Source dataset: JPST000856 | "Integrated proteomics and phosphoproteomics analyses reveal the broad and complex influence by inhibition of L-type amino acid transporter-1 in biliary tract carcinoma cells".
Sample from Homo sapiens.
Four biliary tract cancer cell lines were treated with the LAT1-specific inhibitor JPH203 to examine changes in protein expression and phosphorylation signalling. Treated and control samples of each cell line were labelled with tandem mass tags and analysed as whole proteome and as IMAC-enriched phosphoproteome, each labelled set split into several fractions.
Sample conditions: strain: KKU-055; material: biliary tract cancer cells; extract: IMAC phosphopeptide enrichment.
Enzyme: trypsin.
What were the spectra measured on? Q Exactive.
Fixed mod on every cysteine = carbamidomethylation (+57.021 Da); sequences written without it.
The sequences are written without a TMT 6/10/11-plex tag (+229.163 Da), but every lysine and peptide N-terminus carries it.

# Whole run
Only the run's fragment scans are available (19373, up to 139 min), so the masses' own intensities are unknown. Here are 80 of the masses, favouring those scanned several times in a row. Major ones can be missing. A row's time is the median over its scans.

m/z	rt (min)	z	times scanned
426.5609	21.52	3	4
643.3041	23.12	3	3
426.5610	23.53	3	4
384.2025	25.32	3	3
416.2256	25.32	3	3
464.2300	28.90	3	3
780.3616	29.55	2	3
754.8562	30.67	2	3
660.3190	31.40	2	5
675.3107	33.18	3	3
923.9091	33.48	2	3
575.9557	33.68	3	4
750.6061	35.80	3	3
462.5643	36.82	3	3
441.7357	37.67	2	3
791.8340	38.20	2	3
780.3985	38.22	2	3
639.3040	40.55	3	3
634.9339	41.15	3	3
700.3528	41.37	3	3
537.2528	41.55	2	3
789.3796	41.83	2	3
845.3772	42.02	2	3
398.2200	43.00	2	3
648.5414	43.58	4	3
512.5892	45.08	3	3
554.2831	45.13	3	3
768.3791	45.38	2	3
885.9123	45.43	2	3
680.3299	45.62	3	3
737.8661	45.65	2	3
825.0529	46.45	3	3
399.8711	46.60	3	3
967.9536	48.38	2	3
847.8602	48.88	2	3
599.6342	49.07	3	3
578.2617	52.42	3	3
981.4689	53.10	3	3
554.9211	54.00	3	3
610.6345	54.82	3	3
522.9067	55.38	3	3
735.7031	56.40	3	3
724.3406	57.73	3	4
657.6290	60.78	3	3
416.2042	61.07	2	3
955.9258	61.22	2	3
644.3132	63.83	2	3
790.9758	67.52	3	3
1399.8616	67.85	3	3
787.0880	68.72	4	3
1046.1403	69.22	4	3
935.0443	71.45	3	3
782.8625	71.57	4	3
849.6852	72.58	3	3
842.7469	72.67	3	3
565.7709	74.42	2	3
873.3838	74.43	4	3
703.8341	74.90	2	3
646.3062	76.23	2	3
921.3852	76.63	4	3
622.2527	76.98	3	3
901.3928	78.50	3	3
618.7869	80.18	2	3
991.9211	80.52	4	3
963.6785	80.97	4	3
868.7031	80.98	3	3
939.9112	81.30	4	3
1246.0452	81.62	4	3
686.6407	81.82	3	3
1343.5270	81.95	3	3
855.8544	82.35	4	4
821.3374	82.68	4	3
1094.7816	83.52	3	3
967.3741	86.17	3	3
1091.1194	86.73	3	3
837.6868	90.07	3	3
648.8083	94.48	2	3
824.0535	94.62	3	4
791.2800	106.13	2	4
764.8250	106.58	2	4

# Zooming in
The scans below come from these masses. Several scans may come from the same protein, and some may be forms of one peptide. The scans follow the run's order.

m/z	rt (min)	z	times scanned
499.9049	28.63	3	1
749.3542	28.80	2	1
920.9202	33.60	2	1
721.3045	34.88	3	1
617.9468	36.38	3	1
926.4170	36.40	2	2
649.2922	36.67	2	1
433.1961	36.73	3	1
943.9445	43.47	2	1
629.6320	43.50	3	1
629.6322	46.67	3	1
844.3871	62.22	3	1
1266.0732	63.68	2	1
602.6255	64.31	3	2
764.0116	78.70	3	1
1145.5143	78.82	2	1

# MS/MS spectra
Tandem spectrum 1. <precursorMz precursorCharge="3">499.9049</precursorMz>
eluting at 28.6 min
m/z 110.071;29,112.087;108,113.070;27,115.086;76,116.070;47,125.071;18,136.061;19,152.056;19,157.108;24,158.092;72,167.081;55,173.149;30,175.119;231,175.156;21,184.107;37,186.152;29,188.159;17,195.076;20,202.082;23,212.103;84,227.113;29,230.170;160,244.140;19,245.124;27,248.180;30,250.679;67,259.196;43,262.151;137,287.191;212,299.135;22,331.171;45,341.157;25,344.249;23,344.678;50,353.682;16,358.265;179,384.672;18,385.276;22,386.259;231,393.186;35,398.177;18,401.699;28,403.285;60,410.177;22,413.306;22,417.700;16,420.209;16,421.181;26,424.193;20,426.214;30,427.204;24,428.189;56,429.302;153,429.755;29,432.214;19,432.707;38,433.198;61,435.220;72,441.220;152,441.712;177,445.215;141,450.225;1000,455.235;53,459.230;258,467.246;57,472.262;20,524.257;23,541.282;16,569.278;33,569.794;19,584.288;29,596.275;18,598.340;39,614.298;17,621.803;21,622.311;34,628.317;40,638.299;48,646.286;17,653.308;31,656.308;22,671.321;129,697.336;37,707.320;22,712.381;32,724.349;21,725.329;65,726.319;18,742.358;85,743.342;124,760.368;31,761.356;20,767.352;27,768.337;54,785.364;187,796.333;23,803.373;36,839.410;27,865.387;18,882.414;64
Possible sequences:
1) GVDPNSRNS(+79.97)SR | 95%
Annotation: 112.087 (imm(R-NH3)), 157.108 (y1-H2O), 158.092 (y1-NH3), 175.119 (y1), 184.107 (internal PN-CO), 202.082 (internal NS), 212.103 (internal PN), 230.170 (cleaved tag), 244.140 (y2-H2O), 245.124 (y2-NH3), 259.196 (a1), 262.151 (y2), 287.191 (b1), 299.135 (internal PNS), 331.171 (y3-H3PO4), 344.678 (y6-H3PO4++), 358.265 (a2), 386.259 (b2), 401.699 (y7-H3PO4++), 445.215 (y4-H3PO4), 450.225 (y8-H3PO4++), 455.235 (internal PNSR), 467.246 (p-H3PO4+++), 569.278 (internal PNSRN), 569.794 (b9-H3PO4++), 598.340 (b4), 712.381 (b5)

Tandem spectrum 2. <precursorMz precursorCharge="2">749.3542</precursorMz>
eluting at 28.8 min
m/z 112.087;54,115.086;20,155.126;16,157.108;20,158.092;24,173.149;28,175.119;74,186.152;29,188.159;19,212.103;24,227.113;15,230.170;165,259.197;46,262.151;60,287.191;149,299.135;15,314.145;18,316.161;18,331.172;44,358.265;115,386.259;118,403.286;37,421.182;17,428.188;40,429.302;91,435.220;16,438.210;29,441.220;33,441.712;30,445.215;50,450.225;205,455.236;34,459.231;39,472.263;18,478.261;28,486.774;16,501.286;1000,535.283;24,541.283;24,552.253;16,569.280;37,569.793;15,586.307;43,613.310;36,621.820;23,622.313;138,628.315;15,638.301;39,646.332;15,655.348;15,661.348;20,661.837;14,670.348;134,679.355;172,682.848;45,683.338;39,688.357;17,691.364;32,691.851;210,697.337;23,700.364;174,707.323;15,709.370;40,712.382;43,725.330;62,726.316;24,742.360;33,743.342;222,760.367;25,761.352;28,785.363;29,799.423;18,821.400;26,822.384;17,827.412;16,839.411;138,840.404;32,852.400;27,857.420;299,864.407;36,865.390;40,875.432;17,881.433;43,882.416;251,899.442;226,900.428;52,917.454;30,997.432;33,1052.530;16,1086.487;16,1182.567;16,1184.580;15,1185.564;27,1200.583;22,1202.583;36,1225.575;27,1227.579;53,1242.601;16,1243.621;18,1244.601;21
Same neutral mass as scan 1, in a different charge state and at about the same time. Shared peaks include scan 1's b1, b2, b5, y1 and y2.
Possible sequences:
1) GVDPNSRNS(+79.97)SR | 98%
Annotation: 112.087 (imm(R-NH3)), 157.108 (y1-H2O), 158.092 (y1-NH3), 175.119 (y1), 212.103 (internal PN), 230.170 (cleaved tag), 259.197 (a1), 262.151 (y2), 287.191 (b1), 299.135 (internal PNS), 331.172 (y3-H3PO4), 358.265 (a2), 386.259 (b2), 445.215 (y4-H3PO4), 450.225 (y8-H3PO4++), 455.236 (internal PNSR), 478.261 (b7++), 501.286 (b3), 535.283 (b8++), 569.280 (internal PNSRN), 569.793 (b9-H3PO4++), 613.310 (b10-H3PO4++), 700.364 (p-H3PO4++), 712.382 (b5), 899.442 (y8-H3PO4), 1052.530 (b8-NH3)

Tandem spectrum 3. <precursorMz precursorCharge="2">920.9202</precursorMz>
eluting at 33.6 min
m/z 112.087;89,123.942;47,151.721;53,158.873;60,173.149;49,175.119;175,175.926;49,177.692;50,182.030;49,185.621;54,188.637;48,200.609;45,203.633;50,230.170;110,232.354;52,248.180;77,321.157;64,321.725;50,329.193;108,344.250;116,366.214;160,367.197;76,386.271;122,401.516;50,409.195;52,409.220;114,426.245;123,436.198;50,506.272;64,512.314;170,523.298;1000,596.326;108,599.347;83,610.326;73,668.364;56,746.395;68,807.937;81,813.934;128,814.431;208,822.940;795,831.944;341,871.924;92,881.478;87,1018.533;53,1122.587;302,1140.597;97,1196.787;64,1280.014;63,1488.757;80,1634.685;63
Possible sequences:
1) RGSSAAAS(+79.97)PGS(+79.97)PPPGR | 40%
2) RGS(+79.97)SAAASPGS(+79.97)PPPGR | 25%
3) RGSS(+79.97)AAASPGS(+79.97)PPPGR | 15%
4) RGS(+79.97)SAAAS(+79.97)PGSPPPGR | 5%
5) something unlisted | 15%
Annotation for the leading candidate: 112.087 (imm(R-NH3)), 175.119 (y1), 230.170 (cleaved tag), 329.193 (y3), 386.271 (b1), 409.220 (y4-NH3), 426.245 (y4), 506.272 (y5-NH3), 512.314 (b3-H2O), 523.298 (y5), 599.347 (b4-H2O), 746.395 (y8-H3PO4), 871.924 (p-H3PO4++)

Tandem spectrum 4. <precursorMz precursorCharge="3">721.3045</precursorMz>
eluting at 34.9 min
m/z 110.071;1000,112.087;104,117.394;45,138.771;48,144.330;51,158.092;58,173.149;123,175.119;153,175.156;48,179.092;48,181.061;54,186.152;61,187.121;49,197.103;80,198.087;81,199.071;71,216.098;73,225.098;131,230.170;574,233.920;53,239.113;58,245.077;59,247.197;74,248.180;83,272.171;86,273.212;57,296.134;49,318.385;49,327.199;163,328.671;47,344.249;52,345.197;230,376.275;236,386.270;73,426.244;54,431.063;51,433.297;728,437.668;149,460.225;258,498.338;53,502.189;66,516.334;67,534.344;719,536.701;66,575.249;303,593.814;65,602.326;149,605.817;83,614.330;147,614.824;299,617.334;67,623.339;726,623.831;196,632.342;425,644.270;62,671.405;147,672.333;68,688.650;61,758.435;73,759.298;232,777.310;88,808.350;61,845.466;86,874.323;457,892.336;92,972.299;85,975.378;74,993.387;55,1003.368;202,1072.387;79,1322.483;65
Possible sequences:
1) DDDS(+79.97)DDESQSSHTGK isolated at M+1 | 99%
Annotation: 110.071 (imm(H)), 197.103 (internal SH-CO), 198.087 (internal SQ-H2O), 216.098 (internal SQ), 225.098 (internal SH), 230.170 (cleaved tag), 239.113 (internal HT), 245.077 (internal DE), 296.134 (internal HTG), 327.199 (y4-H2O++), 345.197 (b1), 376.275 (y1), 433.297 (y2), 460.225 (b2), 516.334 (y3-H2O), 534.344 (y3), 575.249 (b3), 644.270 (b4-H3PO4), 671.405 (y4), 758.435 (y5), 759.298 (b5-H3PO4), 845.466 (y6), 874.323 (b6-H3PO4), 972.299 (b6), 1003.368 (b7-H3PO4)

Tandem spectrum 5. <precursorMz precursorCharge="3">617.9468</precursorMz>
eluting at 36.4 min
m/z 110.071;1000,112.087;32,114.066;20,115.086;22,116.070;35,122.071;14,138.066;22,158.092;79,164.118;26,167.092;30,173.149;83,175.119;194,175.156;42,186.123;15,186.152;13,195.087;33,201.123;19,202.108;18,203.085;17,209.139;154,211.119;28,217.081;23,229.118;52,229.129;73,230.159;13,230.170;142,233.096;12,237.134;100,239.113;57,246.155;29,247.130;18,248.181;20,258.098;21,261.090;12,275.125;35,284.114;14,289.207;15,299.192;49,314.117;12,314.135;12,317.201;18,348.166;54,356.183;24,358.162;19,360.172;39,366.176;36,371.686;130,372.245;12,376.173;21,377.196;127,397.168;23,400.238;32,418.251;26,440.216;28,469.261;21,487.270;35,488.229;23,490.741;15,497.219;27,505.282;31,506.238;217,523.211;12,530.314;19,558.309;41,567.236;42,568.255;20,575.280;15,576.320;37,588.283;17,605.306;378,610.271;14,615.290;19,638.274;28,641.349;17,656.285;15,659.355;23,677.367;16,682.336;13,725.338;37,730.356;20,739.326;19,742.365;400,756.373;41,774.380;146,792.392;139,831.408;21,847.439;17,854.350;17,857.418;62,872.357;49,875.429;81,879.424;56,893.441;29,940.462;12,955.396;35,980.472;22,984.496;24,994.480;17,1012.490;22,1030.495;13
Possible sequences:
1) S(+79.97)TSATDTHHVEMAR | 55%
2) STS(+79.97)ATDTHHVEMAR | 30%
3) ST(+79.97)SATDTHHVEMAR | 15%
Annotation for the leading candidate: 110.071 (imm(H)), 112.087 (imm(R-NH3)), 158.092 (y1-NH3), 175.119 (y1), 201.123 (internal VE-CO), 203.085 (internal MA), 209.139 (internal HV-CO), 211.119 (internal TH-CO), 217.081 (internal TD), 229.118 (internal VE), 229.129 (y2-NH3), 230.170 (cleaved tag), 233.096 (internal EM-CO), 237.134 (internal HV), 239.113 (internal TH), 246.155 (y2), 247.130 (internal HH-CO), 261.090 (internal EM), 275.125 (internal HH), 348.166 (internal HVE-H2O), 358.162 (internal THH-H2O), 360.172 (y3-NH3), 366.176 (internal HVE), 371.686 (y6++), 376.173 (internal THH), 377.196 (y3), 397.168 (b1), 400.238 (b2-H3PO4), 440.216 (y7++), 487.270 (b3-H3PO4), 488.229 (y4-H2O), 490.741 (y8++), 497.219 (internal HVEM), 506.238 (y4), 558.309 (b4-H3PO4), 567.236 (b3-H2O), 575.280 (b9-H3PO4++), 588.283 (y5-NH3), 605.306 (y5), 638.274 (b4-H2O), 656.285 (b4), 659.355 (b5-H3PO4), 725.338 (y6-NH3), 739.326 (b5-H2O), 742.365 (y6), 774.380 (b6-H3PO4), 854.350 (b6-H2O), 872.357 (b6), 875.429 (b7-H3PO4), 879.424 (y7), 955.396 (b7-H2O), 980.472 (y8), 1012.490 (b8-H3PO4)

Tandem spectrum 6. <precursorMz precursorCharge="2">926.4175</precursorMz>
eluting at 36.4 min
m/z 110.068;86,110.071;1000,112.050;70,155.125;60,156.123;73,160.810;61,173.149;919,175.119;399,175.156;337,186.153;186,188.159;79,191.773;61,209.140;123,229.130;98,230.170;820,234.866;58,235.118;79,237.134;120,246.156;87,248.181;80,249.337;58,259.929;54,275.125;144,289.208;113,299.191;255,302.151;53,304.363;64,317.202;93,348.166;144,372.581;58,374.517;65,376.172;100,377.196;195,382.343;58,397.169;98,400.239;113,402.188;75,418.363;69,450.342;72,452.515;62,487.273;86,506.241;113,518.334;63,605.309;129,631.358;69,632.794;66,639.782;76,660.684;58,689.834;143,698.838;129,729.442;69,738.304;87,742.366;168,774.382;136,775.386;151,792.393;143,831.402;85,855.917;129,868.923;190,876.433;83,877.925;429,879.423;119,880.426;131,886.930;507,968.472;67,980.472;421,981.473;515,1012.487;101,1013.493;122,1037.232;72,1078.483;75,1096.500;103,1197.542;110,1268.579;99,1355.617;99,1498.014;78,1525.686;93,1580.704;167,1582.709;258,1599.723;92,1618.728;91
Possible sequences:
1) S(+79.97)TSATDTHHVEMAR | 60%
2) ST(+79.97)SATDTHHVEMAR | 20%
3) STS(+79.97)ATDTHHVEMAR | 15%
Annotation for the leading candidate: 110.071 (imm(H)), 175.119 (y1), 229.130 (y2-NH3), 230.170 (cleaved tag), 246.156 (y2), 376.172 (internal THH), 377.196 (y3), 397.169 (b1), 400.239 (b2-H3PO4), 487.273 (b3-H3PO4), 506.241 (y4), 605.309 (y5), 742.366 (y6), 774.382 (b6-H3PO4), 879.423 (y7), 880.426 (y7 13C), 980.472 (y8), 981.473 (y8 13C), 1012.487 (b8-H3PO4), 1013.493 (b8-H3PO4 13C)

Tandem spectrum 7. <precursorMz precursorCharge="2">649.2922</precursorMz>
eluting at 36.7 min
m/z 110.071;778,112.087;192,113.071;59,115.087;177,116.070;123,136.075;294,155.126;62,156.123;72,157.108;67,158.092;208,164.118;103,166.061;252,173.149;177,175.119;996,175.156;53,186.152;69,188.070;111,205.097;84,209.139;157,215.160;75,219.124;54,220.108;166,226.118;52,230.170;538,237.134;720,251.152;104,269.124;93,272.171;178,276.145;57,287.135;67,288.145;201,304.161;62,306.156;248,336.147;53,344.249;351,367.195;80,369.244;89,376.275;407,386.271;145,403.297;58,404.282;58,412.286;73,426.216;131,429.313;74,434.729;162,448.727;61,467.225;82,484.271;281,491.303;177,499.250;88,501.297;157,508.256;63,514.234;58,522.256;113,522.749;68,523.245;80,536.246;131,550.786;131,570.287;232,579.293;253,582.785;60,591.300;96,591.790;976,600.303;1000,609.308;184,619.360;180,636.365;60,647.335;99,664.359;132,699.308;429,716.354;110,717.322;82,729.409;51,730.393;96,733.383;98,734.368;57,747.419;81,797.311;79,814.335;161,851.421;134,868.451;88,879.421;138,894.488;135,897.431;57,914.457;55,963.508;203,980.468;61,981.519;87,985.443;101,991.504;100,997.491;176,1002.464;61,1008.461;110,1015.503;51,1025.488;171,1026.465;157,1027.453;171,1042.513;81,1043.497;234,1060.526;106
Possible sequences:
1) RDYS(+79.97)YER | 99%
Annotation: 112.087 (imm(R-NH3)), 136.075 (imm(Y)), 157.108 (y1-H2O), 158.092 (y1-NH3), 175.119 (y1), 230.170 (cleaved tag), 287.135 (y2-NH3), 304.161 (y2), 367.195 (b4-H3PO4++), 386.271 (b1), 448.727 (b5-H3PO4++), 467.225 (y3), 484.271 (b2-NH3), 501.297 (b2), 536.246 (y4-H3PO4), 600.303 (p-H3PO4++), 636.365 (a3), 647.335 (b3-NH3), 664.359 (b3), 699.308 (y5-H3PO4), 733.383 (b4-H3PO4), 814.335 (b4-NH3), 1025.488 (b6-H3PO4)

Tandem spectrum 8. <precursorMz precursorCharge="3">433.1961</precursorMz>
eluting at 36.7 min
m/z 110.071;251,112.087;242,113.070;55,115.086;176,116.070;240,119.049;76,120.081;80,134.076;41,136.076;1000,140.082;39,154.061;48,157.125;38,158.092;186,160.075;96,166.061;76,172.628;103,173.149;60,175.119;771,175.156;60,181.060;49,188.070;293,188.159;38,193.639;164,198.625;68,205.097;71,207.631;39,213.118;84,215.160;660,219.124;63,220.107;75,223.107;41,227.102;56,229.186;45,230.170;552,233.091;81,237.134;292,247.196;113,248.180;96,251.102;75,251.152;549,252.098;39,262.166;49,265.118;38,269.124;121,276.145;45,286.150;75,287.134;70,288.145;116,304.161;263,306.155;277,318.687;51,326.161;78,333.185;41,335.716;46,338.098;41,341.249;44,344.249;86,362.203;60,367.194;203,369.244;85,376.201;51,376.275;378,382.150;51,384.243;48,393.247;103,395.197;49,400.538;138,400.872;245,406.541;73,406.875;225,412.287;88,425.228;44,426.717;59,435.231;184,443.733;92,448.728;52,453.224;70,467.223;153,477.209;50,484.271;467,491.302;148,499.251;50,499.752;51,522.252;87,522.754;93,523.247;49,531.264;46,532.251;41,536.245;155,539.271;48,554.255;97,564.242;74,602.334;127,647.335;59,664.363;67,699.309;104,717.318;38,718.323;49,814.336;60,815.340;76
Same neutral mass as scan 7, in a different charge state and at about the same time. Shared peaks include scan 7's b3, y1, y2 and y3.
Possible sequences:
1) RDYS(+79.97)YER | 99%
Annotation: 112.087 (imm(R-NH3)), 136.076 (imm(Y)), 158.092 (y1-NH3), 175.119 (y1), 193.639 (b1++), 230.170 (cleaved tag), 251.152 (b2++), 286.150 (y2-H2O), 287.134 (y2-NH3), 304.161 (y2), 367.194 (b4-H3PO4++), 400.538 (p-H3PO4+++), 448.728 (b5-H3PO4++), 467.223 (y3), 484.271 (b2-NH3), 536.245 (y4-H3PO4), 647.335 (b3-NH3), 664.363 (b3), 699.309 (y5-H3PO4), 814.336 (b4-NH3)

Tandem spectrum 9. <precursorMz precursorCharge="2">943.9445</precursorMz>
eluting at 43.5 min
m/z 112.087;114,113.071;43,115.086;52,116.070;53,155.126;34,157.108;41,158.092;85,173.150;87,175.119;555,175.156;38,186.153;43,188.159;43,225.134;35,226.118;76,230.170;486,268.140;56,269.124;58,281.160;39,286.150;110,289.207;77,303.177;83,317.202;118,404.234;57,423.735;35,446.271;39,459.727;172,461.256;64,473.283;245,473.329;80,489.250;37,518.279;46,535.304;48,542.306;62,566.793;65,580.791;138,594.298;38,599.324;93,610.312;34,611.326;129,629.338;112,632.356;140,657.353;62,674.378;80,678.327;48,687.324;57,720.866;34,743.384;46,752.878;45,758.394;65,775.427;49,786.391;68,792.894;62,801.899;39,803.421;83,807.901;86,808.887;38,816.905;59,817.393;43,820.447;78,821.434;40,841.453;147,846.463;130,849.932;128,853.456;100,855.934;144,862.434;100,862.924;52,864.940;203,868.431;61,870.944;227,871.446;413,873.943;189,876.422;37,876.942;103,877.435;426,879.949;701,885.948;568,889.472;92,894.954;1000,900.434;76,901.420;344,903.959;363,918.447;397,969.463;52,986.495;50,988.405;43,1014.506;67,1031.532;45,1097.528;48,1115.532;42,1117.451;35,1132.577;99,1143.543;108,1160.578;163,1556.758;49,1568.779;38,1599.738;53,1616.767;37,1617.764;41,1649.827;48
Possible sequences:
1) SSGGREDLESS(+79.97)GLQR | 90%
2) SSGGREDLES(+79.97)SGLQR | 5%
Annotation for the leading candidate: 112.087 (imm(R-NH3)), 157.108 (y1-H2O), 158.092 (y1-NH3), 175.119 (y1), 230.170 (cleaved tag), 286.150 (y2-NH3), 289.207 (a1), 303.177 (y2), 317.202 (b1), 404.234 (b2), 459.727 (b7++), 461.256 (b3), 473.283 (y4), 518.279 (b4), 542.306 (y5-H3PO4), 580.791 (b9++), 629.338 (y6-H3PO4), 657.353 (b5-NH3), 674.378 (b5), 687.324 (b12-H3PO4++), 775.427 (a6), 786.391 (b6-NH3), 803.421 (b6), 807.901 (b14-H3PO4++), 894.954 (p-H3PO4++), 900.434 (b7-H2O), 901.420 (b7-NH3), 918.447 (b7), 986.495 (y9-H3PO4), 1014.506 (b8-NH3), 1031.532 (b8), 1115.532 (y10-H3PO4), 1132.577 (a9), 1143.543 (b9-NH3), 1160.578 (b9)

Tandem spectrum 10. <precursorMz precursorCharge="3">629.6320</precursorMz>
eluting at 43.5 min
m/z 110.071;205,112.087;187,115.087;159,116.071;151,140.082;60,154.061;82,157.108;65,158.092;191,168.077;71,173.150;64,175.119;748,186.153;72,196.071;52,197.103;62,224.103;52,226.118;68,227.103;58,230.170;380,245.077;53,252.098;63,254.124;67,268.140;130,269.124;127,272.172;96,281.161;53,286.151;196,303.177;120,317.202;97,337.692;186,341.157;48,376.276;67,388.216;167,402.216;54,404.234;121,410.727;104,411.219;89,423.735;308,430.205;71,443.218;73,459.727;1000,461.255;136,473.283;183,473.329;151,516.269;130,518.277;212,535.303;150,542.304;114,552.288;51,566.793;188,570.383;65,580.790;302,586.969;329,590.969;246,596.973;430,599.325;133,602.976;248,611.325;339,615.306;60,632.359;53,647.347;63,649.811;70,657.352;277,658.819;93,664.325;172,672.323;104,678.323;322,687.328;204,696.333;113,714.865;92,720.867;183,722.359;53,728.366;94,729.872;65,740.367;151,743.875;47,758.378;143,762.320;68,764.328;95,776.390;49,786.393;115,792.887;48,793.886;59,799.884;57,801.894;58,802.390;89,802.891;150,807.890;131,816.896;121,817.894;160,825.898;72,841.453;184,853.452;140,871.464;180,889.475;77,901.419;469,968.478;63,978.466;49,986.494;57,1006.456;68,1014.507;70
Same neutral mass as scan 9, at another charge and at about the same time. Shared peaks include scan 9's b2, b3, b4, b7++, b9++, y1, y2 and y4.
Possible sequences:
1) SSGGREDLESS(+79.97)GLQR | 75%
2) SSGGREDLES(+79.97)SGLQR | 25%
Annotation for the leading candidate: 112.087 (imm(R-NH3)), 157.108 (y1-H2O), 158.092 (y1-NH3), 175.119 (y1), 230.170 (cleaved tag), 245.077 (internal ED), 286.151 (y2-NH3), 303.177 (y2), 317.202 (b1), 337.692 (b5++), 402.216 (b6++), 404.234 (b2), 459.727 (b7++), 461.255 (b3), 473.283 (y4), 516.269 (b8++), 518.277 (b4), 542.304 (y5-H3PO4), 580.790 (b9++), 596.973 (p-H3PO4+++), 615.306 (b10-H2O++), 657.352 (b5-NH3), 658.819 (b11-H3PO4++), 687.328 (b12-H3PO4++), 743.875 (b13-H3PO4++), 758.378 (y7-H3PO4), 786.393 (b6-NH3), 871.464 (y8-H3PO4), 901.419 (b7-NH3), 986.494 (y9-H3PO4), 1014.507 (b8-NH3)

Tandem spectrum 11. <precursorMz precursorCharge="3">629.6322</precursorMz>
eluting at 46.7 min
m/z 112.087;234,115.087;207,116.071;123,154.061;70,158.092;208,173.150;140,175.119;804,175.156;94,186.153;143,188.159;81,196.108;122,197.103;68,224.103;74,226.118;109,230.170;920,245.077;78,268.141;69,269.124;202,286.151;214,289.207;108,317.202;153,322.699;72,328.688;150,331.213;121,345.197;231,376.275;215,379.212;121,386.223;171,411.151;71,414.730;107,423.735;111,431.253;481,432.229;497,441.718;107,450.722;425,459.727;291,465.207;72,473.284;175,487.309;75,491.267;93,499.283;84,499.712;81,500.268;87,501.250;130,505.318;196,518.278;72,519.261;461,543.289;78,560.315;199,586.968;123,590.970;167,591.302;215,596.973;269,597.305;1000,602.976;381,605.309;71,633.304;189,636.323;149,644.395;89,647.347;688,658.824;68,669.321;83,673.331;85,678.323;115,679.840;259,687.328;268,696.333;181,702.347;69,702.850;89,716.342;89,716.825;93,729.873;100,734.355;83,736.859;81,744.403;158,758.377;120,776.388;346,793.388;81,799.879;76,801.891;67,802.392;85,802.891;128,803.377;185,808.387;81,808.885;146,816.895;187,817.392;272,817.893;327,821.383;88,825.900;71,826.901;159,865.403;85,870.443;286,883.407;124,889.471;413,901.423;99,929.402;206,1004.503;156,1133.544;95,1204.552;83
The same neutral mass as scan 9, at another charge, but 3 min later. A modification may sit on another residue here, which would move the fragments between the two sites. Shared peaks include that scan's b1, y1 and y4.
Possible sequences:
1) SS(+79.97)GGREDLESSGLQR | 98%
Annotation: 112.087 (imm(R-NH3)), 158.092 (y1-NH3), 175.119 (y1), 230.170 (cleaved tag), 286.151 (y2-NH3), 289.207 (a1), 317.202 (b1), 328.688 (b5-H3PO4++), 386.223 (b2-H3PO4), 450.722 (b7-H3PO4++), 473.284 (y4), 499.712 (b7++), 500.268 (b4-H3PO4), 543.289 (y5-NH3), 560.315 (y5), 596.973 (p-H3PO4+++), 636.323 (y11-H2O++), 647.347 (y6), 658.824 (b11-H3PO4++), 687.328 (b12-H3PO4++), 702.347 (y13++), 702.850 (y13++ 13C), 736.859 (y14-H3PO4++), 758.377 (y7-H2O), 776.388 (y7), 889.471 (y8), 1004.503 (y9), 1133.544 (y10)

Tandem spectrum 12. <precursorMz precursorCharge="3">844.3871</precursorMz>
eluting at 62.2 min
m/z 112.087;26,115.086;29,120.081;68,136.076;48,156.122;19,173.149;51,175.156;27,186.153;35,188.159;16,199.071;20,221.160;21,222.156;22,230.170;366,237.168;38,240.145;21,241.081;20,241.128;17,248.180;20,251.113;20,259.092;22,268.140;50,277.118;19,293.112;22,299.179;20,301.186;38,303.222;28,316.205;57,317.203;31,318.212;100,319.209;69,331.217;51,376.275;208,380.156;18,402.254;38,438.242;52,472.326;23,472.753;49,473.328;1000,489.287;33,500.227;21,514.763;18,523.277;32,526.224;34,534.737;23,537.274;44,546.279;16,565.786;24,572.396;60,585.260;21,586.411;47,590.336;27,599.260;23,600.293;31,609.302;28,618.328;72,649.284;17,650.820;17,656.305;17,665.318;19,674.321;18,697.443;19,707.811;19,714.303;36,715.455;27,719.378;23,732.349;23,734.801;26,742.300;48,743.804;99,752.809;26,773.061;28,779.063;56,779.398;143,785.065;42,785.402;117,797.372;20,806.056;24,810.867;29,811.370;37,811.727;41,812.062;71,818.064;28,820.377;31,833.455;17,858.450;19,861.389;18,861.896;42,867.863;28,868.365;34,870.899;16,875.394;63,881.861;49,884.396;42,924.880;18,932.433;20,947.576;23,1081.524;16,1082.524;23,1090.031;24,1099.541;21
Possible sequences:
1) TASETRS(+79.97)EGSEY(+79.97)EEIPK | 50%
2) TASETRS(+79.97)EGS(+79.97)EYEEIPK | 45%
Annotation for the leading candidate: 112.087 (imm(R-NH3)), 136.076 (imm(Y)), 230.170 (cleaved tag), 237.168 (y2++), 303.222 (a1), 331.217 (b1), 376.275 (y1), 402.254 (b2), 438.242 (b6++), 472.753 (b7-H3PO4++), 473.328 (y2), 489.287 (b3), 537.274 (b8-H3PO4++), 565.786 (b9-H3PO4++), 586.411 (y3), 590.336 (a4), 609.302 (b10-H3PO4++), 618.328 (b4), 649.284 (b10-H2O++), 697.443 (y4-H2O), 714.303 (b11-NH3++), 715.455 (y4), 719.378 (b5), 811.727 (p-H3PO4+++), 812.062 (p-H3PO4+++ 13C), 858.450 (b6-NH3)

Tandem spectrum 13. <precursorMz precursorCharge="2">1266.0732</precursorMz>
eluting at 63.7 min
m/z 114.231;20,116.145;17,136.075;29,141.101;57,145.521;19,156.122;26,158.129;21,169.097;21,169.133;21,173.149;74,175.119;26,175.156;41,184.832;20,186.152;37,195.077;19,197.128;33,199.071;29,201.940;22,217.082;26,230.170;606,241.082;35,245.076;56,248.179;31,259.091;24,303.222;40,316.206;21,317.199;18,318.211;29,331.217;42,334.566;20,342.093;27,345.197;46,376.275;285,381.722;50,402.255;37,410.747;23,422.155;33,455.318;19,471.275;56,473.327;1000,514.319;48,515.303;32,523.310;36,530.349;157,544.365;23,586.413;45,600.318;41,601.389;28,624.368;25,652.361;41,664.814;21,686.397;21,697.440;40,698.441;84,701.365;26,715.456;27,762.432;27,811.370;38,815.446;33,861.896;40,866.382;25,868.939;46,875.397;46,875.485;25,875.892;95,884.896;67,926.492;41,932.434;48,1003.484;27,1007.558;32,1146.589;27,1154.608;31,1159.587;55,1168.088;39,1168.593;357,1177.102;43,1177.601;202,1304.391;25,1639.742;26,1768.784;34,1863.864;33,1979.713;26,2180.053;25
Possible sequences:
1) TAS(+79.97)ETRS(+79.97)EGSEYEEIPK | 40%
2) TAS(+79.97)ETRSEGS(+79.97)EYEEIPK | 35%
3) TASETRS(+79.97)EGS(+79.97)EYEEIPK | 10%
4) something unlisted | 15%
Annotation for the leading candidate: 136.075 (imm(Y)), 230.170 (cleaved tag), 303.222 (a1), 331.217 (b1), 376.275 (y1), 402.255 (b2), 422.155 (internal EYE), 455.318 (y2-H2O), 471.275 (b3-H3PO4), 473.327 (y2), 586.413 (y3), 600.318 (b4-H3PO4), 697.440 (y4-H2O), 701.365 (b5-H3PO4), 715.456 (y4), 1007.558 (y6)

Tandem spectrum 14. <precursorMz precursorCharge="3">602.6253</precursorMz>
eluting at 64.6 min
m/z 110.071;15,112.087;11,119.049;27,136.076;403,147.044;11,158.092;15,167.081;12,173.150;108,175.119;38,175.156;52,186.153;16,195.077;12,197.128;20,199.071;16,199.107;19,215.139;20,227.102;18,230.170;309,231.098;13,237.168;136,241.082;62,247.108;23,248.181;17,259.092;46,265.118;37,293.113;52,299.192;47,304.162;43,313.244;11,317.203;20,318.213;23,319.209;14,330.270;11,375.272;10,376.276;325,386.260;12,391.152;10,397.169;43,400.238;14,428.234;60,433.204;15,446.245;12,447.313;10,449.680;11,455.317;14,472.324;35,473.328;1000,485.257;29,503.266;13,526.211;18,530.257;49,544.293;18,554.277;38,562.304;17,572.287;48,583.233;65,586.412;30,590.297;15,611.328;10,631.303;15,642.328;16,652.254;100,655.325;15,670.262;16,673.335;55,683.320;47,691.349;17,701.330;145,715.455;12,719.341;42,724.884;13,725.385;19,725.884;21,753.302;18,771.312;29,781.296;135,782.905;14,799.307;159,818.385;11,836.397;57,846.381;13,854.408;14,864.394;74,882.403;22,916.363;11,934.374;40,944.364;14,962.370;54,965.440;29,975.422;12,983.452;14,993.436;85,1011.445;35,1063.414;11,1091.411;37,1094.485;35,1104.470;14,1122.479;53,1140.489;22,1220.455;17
Possible sequences:
1) S(+79.97)EGSEYEEIPK | 75%
2) S(+79.97)EGSEYEELPK | 20%
Annotation for the leading candidate: 136.076 (imm(Y)), 230.170 (cleaved tag), 231.098 (internal EE-CO), 237.168 (y2++), 241.082 (internal EE-H2O), 259.092 (internal EE), 265.118 (internal EY-CO), 293.113 (internal EY), 376.276 (y1), 397.169 (b1), 428.234 (b2-H3PO4), 455.317 (y2-H2O), 473.328 (y2), 485.257 (b3-H3PO4), 526.211 (b2), 572.287 (b4-H3PO4), 583.233 (b3), 586.412 (y3), 652.254 (b4-H2O), 670.262 (b4), 701.330 (b5-H3PO4), 715.455 (y4), 771.312 (a5), 781.296 (b5-H2O), 799.307 (b5), 864.394 (b6-H3PO4), 934.374 (a6), 944.364 (b6-H2O), 962.370 (b6), 993.436 (b7-H3PO4), 1063.414 (a7), 1091.411 (b7), 1122.479 (b8-H3PO4), 1220.455 (b8)

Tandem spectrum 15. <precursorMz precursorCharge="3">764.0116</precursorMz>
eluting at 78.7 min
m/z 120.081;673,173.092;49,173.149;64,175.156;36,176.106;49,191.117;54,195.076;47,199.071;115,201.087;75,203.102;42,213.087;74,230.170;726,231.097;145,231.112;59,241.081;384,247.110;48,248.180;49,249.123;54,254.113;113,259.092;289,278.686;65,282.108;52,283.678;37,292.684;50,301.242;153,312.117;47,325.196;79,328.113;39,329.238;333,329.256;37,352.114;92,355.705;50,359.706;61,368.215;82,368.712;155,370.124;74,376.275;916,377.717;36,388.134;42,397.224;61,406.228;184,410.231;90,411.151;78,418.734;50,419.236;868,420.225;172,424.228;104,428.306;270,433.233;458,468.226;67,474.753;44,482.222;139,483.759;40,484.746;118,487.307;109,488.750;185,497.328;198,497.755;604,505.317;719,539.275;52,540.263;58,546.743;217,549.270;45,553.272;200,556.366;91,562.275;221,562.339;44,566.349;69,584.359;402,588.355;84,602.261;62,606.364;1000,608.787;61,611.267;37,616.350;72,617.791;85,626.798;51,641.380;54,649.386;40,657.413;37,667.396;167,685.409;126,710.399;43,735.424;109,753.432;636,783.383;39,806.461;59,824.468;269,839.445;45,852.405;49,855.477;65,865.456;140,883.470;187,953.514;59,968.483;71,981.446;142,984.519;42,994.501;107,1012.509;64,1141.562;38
Possible sequences:
1) VVS(+79.97)STS(+79.97)EEEEAFTEK | 85%
2) VVSS(+79.97)TS(+79.97)EEEEAFTEK | 15%
Annotation for the leading candidate: 120.081 (imm(F)), 173.092 (internal EA-CO), 201.087 (internal EA), 203.102 (internal TE-CO), 213.087 (internal TE-H2O), 230.170 (cleaved tag), 231.097 (internal TE), 231.112 (internal FT-H2O), 241.081 (internal EE-H2O), 249.123 (internal FT), 259.092 (internal EE), 301.242 (a1), 329.238 (b1), 368.215 (y4-H2O++), 370.124 (internal EEE-H2O), 376.275 (y1), 388.134 (internal EEE), 428.306 (b2), 487.307 (y2-H2O), 497.328 (b3-H3PO4), 505.317 (y2), 584.359 (b4-H3PO4), 588.355 (y3-H2O), 606.364 (y3), 685.409 (b5-H3PO4), 735.424 (y4-H2O), 753.432 (y4), 783.383 (b5), 806.461 (y5-H2O), 824.468 (y5), 852.405 (b6-H3PO4), 953.514 (y6), 981.446 (b7-H3PO4)

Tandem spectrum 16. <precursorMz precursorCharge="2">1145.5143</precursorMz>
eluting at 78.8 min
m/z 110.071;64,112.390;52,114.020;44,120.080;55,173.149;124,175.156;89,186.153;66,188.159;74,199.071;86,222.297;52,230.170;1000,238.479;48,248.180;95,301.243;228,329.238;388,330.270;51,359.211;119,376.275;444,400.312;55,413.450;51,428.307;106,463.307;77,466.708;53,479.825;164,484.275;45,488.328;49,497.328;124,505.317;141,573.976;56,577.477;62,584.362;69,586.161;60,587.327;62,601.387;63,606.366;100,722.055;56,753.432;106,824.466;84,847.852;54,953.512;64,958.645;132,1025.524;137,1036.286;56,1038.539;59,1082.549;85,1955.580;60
Possible sequences:
1) VVS(+79.97)STS(+79.97)EEEEAFTEK | 50%
2) VVS(+79.97)ST(+79.97)SEEEEAFTEK | 35%
3) VVSS(+79.97)TS(+79.97)EEEEAFTEK | 5%
Annotation for the leading candidate: 120.080 (imm(F)), 230.170 (cleaved tag), 301.243 (a1), 329.238 (b1), 376.275 (y1), 400.312 (a2), 428.307 (b2), 497.328 (b3-H3PO4), 505.317 (y2), 584.362 (b4-H3PO4), 606.366 (y3), 753.432 (y4), 824.466 (y5), 953.512 (y6), 1082.549 (y7)

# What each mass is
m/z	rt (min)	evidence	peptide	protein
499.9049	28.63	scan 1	GVDPNSRNS(+79.97)SR	JPT1
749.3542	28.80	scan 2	GVDPNSRNS(+79.97)SR	JPT1
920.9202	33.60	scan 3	RGSSAAAS(+79.97)PGS(+79.97)PPPGR (site uncertain)	STK32C
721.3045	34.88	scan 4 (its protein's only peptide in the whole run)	DDDS(+79.97)DDESQSSHTGK isolated at M+1	UFL1 (rests on one peptide)
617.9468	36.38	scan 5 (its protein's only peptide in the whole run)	S(+79.97)TSATDTHHVEMAR (site uncertain)	BCKDK (rests on one peptide)
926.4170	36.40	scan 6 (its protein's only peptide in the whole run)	S(+79.97)TSATDTHHVEMAR (site uncertain)	BCKDK (rests on one peptide)
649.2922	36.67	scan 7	RDYS(+79.97)YER	PRRC2A
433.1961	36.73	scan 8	RDYS(+79.97)YER	PRRC2A
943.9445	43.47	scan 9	SSGGREDLESS(+79.97)GLQR (site uncertain)	JPT1
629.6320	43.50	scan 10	SSGGREDLESS(+79.97)GLQR (site uncertain)	JPT1
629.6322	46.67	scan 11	SS(+79.97)GGREDLESSGLQR	JPT1
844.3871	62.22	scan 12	TASETRS(+79.97)EGSEY(+79.97)EEIPK (site uncertain)	PRRC2A
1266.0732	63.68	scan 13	TAS(+79.97)ETRS(+79.97)EGSEYEEIPK (site uncertain)	PRRC2A
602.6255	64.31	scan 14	S(+79.97)EGSEYEEIPK (I or L uncertain)	PRRC2A (or a close relative)
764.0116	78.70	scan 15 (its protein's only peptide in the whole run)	VVS(+79.97)STS(+79.97)EEEEAFTEK (site uncertain)	OXR1 (rests on one peptide)
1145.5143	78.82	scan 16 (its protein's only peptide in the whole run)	VVS(+79.97)STS(+79.97)EEEEAFTEK (site uncertain)	OXR1 (rests on one peptide)

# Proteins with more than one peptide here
- Scans 1, 2, 9, 10 and 11: 2 peptides of Jupiter microtubule associated homolog 1 (JPT1, Q9UK76). These scans cover residues 9-19 and 70-84 of its 154 residues.
- Scans 7, 8, 12, 13 and 14: 3 peptides of Protein PRRC2A (PRRC2A, P48634). These scans cover residues 1011-1017 and 1083-1099 of its 2157 residues. 1 of the peptides could also come from a close relative.